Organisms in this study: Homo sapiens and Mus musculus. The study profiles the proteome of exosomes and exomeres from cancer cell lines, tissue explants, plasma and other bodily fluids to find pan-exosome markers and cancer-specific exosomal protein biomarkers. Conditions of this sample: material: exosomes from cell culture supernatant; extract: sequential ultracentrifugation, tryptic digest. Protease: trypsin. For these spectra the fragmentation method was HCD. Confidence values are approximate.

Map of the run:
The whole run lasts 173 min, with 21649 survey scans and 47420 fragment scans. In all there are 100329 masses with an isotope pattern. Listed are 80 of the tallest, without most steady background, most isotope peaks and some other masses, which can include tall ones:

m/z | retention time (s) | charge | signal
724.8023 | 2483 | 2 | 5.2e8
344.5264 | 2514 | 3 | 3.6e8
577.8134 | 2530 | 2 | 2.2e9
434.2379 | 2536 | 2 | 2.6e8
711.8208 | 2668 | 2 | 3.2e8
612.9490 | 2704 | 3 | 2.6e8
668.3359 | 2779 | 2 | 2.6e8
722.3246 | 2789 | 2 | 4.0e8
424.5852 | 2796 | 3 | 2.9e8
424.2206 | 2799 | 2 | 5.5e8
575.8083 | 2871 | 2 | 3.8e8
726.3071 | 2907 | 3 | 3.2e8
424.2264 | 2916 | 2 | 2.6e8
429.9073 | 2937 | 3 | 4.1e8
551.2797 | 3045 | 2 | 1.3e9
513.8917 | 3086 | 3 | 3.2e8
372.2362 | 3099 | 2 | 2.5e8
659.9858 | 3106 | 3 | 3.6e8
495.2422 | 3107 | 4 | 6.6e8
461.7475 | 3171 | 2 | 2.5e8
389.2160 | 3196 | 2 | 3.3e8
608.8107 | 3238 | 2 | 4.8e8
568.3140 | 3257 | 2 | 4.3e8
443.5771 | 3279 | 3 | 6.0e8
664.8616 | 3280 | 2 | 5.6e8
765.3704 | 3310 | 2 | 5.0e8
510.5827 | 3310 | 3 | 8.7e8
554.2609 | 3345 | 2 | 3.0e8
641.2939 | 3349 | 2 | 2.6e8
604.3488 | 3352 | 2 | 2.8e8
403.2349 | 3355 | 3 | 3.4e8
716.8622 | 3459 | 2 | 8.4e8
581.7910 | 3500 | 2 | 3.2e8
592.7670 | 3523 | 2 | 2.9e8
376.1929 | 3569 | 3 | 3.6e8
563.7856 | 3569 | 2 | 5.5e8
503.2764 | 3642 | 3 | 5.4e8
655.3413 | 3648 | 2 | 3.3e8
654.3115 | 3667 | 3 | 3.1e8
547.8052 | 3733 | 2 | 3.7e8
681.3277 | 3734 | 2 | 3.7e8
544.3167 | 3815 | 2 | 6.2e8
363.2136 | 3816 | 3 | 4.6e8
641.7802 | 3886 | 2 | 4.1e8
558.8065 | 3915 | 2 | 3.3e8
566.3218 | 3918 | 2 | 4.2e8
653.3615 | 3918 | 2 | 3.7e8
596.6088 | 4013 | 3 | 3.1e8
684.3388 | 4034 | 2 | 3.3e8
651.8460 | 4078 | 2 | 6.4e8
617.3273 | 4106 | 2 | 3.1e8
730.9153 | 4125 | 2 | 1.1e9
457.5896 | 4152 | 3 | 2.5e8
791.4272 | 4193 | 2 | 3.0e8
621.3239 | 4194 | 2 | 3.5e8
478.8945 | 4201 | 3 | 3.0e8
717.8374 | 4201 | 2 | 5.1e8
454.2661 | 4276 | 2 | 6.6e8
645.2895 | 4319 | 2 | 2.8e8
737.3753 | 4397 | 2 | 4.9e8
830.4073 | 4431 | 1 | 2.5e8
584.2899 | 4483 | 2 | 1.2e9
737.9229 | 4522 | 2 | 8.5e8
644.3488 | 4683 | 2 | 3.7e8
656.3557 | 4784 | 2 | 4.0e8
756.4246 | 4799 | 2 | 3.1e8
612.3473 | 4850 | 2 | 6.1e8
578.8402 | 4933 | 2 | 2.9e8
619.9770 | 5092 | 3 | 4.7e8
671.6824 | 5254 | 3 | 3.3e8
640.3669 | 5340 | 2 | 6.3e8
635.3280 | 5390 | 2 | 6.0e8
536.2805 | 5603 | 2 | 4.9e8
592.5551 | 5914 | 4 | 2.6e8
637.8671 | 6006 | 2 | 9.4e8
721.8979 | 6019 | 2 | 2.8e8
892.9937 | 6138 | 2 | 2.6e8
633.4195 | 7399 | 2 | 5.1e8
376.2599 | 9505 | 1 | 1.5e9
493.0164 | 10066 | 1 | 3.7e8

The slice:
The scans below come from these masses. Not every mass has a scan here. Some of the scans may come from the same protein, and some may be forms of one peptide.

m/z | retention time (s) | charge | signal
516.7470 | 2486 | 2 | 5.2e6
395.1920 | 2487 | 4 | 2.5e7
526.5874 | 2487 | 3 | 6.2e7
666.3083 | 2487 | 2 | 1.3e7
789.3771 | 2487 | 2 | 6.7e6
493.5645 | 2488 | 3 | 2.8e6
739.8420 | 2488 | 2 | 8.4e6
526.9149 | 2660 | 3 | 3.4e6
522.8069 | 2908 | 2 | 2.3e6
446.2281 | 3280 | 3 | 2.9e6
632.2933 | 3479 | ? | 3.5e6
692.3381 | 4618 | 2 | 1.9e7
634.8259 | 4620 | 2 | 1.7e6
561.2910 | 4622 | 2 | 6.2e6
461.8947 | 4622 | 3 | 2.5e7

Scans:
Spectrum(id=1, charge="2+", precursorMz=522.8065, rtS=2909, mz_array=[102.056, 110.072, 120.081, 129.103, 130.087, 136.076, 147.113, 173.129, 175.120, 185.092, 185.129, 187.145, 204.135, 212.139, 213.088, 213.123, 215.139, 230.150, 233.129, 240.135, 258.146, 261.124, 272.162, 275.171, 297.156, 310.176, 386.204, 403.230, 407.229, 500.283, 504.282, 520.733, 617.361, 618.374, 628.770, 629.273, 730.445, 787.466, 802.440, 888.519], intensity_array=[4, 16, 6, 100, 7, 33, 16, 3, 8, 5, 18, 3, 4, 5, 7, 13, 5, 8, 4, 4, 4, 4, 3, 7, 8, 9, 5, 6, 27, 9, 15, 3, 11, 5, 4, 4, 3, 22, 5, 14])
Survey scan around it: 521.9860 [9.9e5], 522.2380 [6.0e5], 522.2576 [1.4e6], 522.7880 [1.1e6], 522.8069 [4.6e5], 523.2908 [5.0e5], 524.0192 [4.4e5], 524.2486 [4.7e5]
Call: [+57.0215]-VTGIITQGAK [0.85]
Source protein: EGF-like repeat and discoidin I-like domain-containing protein 3 (EDIL3, O43854)
What each peak is: y1 at 147.113, y3 at 275.171, y4 at 403.230, y5 at 504.282, y6 at 617.361, y7 at 730.445, y8 at 787.466, y9 at 888.519, b2 at 258.146, y1-NH3 at 130.087, y4-NH3 at 386.204, b2-H2O at 240.135, b3-H2O at 297.156, a1 at 129.103, a2 at 230.150, internal-IT-CO at 187.145, internal-IT at 215.139, internal-TGI at 272.162

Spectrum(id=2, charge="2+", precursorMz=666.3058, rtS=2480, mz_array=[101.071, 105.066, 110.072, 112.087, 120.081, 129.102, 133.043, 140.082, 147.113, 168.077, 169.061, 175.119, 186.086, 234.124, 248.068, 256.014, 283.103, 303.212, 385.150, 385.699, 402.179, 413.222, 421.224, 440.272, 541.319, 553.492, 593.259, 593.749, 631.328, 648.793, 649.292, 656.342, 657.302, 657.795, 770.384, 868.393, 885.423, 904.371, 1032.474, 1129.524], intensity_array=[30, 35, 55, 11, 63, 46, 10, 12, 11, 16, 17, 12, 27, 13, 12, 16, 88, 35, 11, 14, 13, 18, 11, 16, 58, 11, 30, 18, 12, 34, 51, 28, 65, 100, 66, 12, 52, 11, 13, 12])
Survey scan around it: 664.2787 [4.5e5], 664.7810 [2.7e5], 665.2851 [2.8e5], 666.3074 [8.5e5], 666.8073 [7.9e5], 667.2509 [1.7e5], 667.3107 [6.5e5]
Call: QGNFDNDTHRK [0.99]
Source protein: EGF-like repeat and discoidin I-like domain-containing protein 3 (EDIL3, O43854)
What each peak is: y1 at 147.113, y2 at 303.212, y3 at 440.272, y4 at 541.319, y5 at 656.342, y6 at 770.384, y6²⁺ at 385.699, y7 at 885.423, y8 at 1032.474, b2 at 186.086, b10²⁺ at 593.259, y1-H2O at 129.102, y7-NH3 at 868.393, y9-NH3 at 1129.524, b2-H2O at 168.077, b2-NH3 at 169.061, b3-NH3 at 283.103, a1 at 101.071, precursor-H2O²⁺ at 657.302, precursor-NH3²⁺ at 657.795, imm(H) at 110.072, imm(R-NH3) at 112.087, imm(F) at 120.081

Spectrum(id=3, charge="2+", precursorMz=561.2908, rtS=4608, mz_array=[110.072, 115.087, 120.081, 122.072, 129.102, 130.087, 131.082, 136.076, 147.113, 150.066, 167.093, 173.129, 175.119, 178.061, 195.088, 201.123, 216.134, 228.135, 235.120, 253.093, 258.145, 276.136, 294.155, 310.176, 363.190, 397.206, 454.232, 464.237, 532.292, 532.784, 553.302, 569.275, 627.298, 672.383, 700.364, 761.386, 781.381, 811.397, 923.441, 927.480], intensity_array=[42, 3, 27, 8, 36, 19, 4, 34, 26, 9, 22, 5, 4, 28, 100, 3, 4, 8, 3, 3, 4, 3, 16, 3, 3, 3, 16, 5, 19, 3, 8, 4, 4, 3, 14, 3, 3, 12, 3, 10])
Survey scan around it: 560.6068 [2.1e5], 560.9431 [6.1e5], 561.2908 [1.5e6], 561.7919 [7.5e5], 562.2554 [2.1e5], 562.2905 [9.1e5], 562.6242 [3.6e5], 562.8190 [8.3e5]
Call: GHVQFVGSYK [0.99]
Source protein: EGF-like repeat and discoidin I-like domain-containing protein 3 (EDIL3, O43854)
What each peak is: y1 at 147.113, y2 at 310.176, y3 at 397.206, y4 at 454.232, y5 at 553.302, y6 at 700.364, y8 at 927.480, y9²⁺ at 532.784, b2 at 195.088, b3 at 294.155, b5 at 569.275, b7²⁺ at 363.190, y1-H2O at 129.102, y1-NH3 at 130.087, y7-NH3 at 811.397, b5-H2O²⁺ at 276.136, a2 at 167.093, internal-VQ at 228.135, imm(H) at 110.072, imm(F) at 120.081, imm(Y) at 136.076

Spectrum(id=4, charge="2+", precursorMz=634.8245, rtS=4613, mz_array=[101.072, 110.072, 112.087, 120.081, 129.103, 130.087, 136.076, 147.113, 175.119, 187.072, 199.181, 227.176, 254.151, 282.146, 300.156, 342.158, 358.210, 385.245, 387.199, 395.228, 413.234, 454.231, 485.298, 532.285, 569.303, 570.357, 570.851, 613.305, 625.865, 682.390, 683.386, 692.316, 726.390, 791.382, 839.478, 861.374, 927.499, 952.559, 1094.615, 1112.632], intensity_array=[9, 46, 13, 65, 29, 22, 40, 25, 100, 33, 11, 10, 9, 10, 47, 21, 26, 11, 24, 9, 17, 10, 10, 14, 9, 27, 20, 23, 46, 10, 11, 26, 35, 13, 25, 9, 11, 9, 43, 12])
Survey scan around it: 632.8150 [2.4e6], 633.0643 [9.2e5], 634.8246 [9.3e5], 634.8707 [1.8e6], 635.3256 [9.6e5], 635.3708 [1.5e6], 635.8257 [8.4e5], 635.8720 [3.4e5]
Relative to scan 3, this peptide measures about 147.07 Da heavier. Shared peaks include scan 3's y1, y4 and y8. Moved by the same mass: scan 3's b2 to 342.158 (b3 here).
Call: FGHVQFVGSYK [0.50]
Source protein: EGF-like repeat and discoidin I-like domain-containing protein 3 (EDIL3, O43854), if the peptide is right
What each peak is: y1 at 147.113, y4 at 454.231, y8 at 927.499, b3 at 342.158, y1-H2O at 129.103, y1-NH3 at 130.087, imm(Q) at 101.072, imm(H) at 110.072, imm(F) at 120.081, imm(Y) at 136.076

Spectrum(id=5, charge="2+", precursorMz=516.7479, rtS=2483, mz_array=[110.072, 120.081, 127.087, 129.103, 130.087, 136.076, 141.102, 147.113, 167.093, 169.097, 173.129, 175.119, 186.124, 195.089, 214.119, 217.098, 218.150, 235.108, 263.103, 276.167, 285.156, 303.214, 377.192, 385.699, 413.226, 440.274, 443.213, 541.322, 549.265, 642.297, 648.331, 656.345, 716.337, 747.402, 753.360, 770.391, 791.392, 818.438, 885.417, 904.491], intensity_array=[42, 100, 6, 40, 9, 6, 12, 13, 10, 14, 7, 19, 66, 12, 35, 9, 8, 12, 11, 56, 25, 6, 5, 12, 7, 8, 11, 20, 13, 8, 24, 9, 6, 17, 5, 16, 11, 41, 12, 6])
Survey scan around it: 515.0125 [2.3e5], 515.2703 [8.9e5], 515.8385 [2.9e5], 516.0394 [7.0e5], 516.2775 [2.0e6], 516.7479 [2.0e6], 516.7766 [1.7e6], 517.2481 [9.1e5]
Against scan 2, this peptide measures about 299.12 Da lighter. The two peak together, so the shorter may have broken off the longer in the ion source. The peaks in common include that scan's y1, y2, y3, y4, y5, y6, y6²⁺ and y7.
Call: FDNDTHRK [0.99]
Source protein: EGF-like repeat and discoidin I-like domain-containing protein 3 (EDIL3, O43854)
What each peak is: y1 at 147.113, y2 at 303.214, y3 at 440.274, y4 at 541.322, y5 at 656.345, y6 at 770.391, y6²⁺ at 385.699, y7 at 885.417, y7²⁺ at 443.213, b2 at 263.103, y1-H2O at 129.103, y1-NH3 at 130.087, y6-NH3 at 753.360, a2 at 235.108, imm(H) at 110.072, imm(F) at 120.081

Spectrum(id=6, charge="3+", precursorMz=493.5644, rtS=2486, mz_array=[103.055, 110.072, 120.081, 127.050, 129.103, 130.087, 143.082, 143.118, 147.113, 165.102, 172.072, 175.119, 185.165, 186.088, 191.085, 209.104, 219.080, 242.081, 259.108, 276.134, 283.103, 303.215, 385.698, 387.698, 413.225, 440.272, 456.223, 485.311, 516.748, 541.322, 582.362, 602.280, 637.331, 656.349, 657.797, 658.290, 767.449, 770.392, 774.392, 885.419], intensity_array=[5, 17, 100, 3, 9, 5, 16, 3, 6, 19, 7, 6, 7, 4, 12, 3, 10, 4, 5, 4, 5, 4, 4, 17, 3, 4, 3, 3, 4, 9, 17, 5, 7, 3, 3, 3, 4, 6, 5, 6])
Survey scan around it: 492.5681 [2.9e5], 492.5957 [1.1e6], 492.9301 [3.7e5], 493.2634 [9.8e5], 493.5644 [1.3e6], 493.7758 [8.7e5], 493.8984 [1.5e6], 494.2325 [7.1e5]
Relative to scan 2, this peptide measures about 147.07 Da heavier. The two peak together, so the shorter may have broken off the longer in the ion source. The peaks in common include scan 2's y1, y2, y3, y4, y5, y6, y6²⁺ and y7.
Call: FQGNFDNDTHRK [0.99]
Source protein: EGF-like repeat and discoidin I-like domain-containing protein 3 (EDIL3, O43854)
What each peak is: y1 at 147.113, y2 at 303.215, y3 at 440.272, y4 at 541.322, y5 at 656.349, y6 at 770.392, y6²⁺ at 385.698, y7 at 885.419, y8²⁺ at 516.748, y10²⁺ at 602.280, b2 at 276.134, y1-H2O at 129.103, y1-NH3 at 130.087, b2-NH3 at 259.108, internal-GN at 172.072, internal-QG at 186.088, imm(H) at 110.072, imm(F) at 120.081

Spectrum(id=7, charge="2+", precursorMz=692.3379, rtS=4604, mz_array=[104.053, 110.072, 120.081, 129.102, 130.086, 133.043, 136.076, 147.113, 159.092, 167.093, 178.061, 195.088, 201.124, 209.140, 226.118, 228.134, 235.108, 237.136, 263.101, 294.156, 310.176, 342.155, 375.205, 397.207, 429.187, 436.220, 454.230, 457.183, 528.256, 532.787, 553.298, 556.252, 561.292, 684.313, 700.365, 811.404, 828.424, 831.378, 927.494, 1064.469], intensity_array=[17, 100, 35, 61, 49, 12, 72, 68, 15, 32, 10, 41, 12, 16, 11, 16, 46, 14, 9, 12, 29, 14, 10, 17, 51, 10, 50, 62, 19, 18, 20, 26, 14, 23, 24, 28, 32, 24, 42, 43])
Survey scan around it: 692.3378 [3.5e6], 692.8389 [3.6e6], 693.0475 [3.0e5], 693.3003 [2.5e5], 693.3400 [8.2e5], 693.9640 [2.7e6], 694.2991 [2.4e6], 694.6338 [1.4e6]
Against scan 3, the neutral mass is about 262.09 Da heavier. The peaks in common include that scan's y1, y2, y3, y4, y5, y6 and y8. Shifted by that mass: scan 3's b2 to 457.183 (b4 here), b3 to 556.252 (b5 here), b5 to 831.378 (b7 here).
Call: DFGHVQFVGSYK [0.99]
Source protein: EGF-like repeat and discoidin I-like domain-containing protein 3 (EDIL3, O43854)
What each peak is: y1 at 147.113, y2 at 310.176, y3 at 397.207, y4 at 454.230, y5 at 553.298, y6 at 700.365, y7 at 828.424, y8 at 927.494, y10²⁺ at 561.292, b2 at 263.101, b4 at 457.183, b5 at 556.252, b6 at 684.313, b7 at 831.378, y1-H2O at 129.102, y1-NH3 at 130.086, y4-H2O at 436.220, y7-NH3 at 811.404, a2 at 235.108, a4 at 429.187, a5 at 528.256, internal-GH-CO at 167.093, internal-GH at 195.088, internal-HV-CO at 209.140, internal-VQ at 228.134, internal-HV at 237.136, internal-GHV at 294.156, internal-FGH at 342.155, internal-VQF at 375.205, imm(H) at 110.072, imm(F) at 120.081, imm(Y) at 136.076

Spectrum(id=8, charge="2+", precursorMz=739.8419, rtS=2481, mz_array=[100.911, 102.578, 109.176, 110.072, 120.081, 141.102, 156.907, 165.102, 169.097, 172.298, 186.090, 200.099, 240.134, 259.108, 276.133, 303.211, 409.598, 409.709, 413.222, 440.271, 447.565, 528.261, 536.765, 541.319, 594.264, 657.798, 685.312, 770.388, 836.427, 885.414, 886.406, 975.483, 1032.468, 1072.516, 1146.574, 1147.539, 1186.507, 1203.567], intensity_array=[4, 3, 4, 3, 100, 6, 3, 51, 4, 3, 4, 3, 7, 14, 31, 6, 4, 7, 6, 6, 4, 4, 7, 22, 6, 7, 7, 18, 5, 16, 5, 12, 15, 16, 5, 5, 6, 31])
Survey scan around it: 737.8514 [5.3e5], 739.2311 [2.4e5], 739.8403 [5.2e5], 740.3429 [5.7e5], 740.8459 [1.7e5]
Same neutral mass as scan 6, in a different charge state and at about the same time. The peaks in common include that scan's b2, y2, y3, y4, y6 and y7.
Call: FQGNFDNDTHRK [0.99]
Source protein: EGF-like repeat and discoidin I-like domain-containing protein 3 (EDIL3, O43854)
What each peak is: y2 at 303.211, y3 at 440.271, y4 at 541.319, y6 at 770.388, y7 at 885.414, b2 at 276.133, b5 at 594.264, y11-NH3²⁺ at 657.798, b2-NH3 at 259.108, imm(H) at 110.072, imm(F) at 120.081

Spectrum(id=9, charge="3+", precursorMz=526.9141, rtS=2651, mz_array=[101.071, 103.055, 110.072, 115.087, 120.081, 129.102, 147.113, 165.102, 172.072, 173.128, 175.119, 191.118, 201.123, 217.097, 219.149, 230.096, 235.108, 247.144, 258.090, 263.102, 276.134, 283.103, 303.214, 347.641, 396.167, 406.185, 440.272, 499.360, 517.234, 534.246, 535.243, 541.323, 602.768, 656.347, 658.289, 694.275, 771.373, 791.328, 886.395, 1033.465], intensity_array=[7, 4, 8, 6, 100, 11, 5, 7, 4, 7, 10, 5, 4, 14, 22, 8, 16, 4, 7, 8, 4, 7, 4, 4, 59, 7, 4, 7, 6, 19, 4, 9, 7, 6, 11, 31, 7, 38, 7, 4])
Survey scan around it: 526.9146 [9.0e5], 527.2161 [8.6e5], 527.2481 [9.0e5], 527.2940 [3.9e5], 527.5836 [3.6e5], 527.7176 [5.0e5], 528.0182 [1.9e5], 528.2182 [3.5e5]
Relative to scan 6, this peptide measures about 100.05 Da heavier. Shared peaks include scan 6's y1, y2, y3, y4 and y5.
Call: VFQGNFDN[+0.9840]DTHRK [0.99]
Source protein: EGF-like repeat and discoidin I-like domain-containing protein 3 (EDIL3, O43854)
What each peak is: y1 at 147.113, y2 at 303.214, y3 at 440.272, y4 at 541.323, y5 at 656.347, y6 at 771.373, y7 at 886.395, y8 at 1033.465, y8²⁺ at 517.234, y10²⁺ at 602.768, b2 at 247.144, y1-H2O at 129.102, y11-NH3²⁺ at 658.289, b7-NH3 at 791.328, a2 at 219.149, internal-GN at 172.072, internal-FD-CO at 235.108, internal-FD at 263.102, internal-FQ at 276.134, imm(Q) at 101.071, imm(H) at 110.072, imm(F) at 120.081

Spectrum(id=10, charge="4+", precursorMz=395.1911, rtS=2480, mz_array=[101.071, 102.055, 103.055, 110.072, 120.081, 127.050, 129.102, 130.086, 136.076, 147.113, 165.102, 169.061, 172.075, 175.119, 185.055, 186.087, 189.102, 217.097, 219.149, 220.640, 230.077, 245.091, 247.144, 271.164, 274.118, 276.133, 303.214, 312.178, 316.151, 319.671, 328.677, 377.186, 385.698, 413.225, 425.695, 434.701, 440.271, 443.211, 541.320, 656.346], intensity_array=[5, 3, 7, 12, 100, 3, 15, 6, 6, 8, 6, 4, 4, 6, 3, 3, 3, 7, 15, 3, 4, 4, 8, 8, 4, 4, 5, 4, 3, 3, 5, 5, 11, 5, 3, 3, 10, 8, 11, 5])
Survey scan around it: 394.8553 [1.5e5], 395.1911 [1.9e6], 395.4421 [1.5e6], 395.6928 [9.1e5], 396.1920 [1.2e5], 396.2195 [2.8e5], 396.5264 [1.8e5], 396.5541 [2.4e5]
Relative to scan 9, this peptide measures about 0.99 Da lighter. The peaks in common include scan 9's b2, y1, y2, y3, y4 and y5.
Call: VFQGNFDNDTHRK [0.99]
Source protein: EGF-like repeat and discoidin I-like domain-containing protein 3 (EDIL3, O43854)
What each peak is: y1 at 147.113, y2 at 303.214, y3 at 440.271, y3²⁺ at 220.640, y4 at 541.320, y4²⁺ at 271.164, y5 at 656.346, y5²⁺ at 328.677, y6²⁺ at 385.698, y7²⁺ at 443.211, b2 at 247.144, y1-H2O at 129.102, y1-NH3 at 130.086, y5-H2O²⁺ at 319.671, y6-NH3²⁺ at 377.186, y7-NH3²⁺ at 434.701, a2 at 219.149, internal-QG at 186.087, internal-DN at 230.077, internal-FQ at 276.133, imm(Q) at 101.071, imm(H) at 110.072, imm(F) at 120.081

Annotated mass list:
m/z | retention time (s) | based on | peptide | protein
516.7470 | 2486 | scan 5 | FDNDTHRK | EDIL3
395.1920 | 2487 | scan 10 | VFQGNFDNDTHRK | EDIL3
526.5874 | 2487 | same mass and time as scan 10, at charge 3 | VFQGNFDNDTHRK | EDIL3
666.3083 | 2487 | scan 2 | QGNFDNDTHRK | EDIL3
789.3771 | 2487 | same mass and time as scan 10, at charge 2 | VFQGNFDNDTHRK | EDIL3
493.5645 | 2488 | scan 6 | FQGNFDNDTHRK | EDIL3
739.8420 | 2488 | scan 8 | FQGNFDNDTHRK | EDIL3
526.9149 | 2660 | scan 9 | VFQGNFDN[+0.9840]DTHRK | EDIL3
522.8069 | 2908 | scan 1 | [+57.0215]-VTGIITQGAK | EDIL3
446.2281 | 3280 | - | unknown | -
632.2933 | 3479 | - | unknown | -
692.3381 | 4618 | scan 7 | DFGHVQFVGSYK | EDIL3
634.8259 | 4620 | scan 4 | FGHVQFVGSYK (uncertain) | EDIL3, if the peptide is right
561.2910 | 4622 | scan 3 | GHVQFVGSYK | EDIL3
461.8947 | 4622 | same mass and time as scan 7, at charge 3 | DFGHVQFVGSYK | EDIL3

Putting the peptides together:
- Scans 1, 2, 3, 5, 6, 7, 8, 9 and 10: 7 peptides of EGF-like repeat and discoidin I-like domain-containing protein 3 (EDIL3, O43854). These scans cover residues 388-409 and 432-444 of its 480 residues. Scan 4 may belong here too.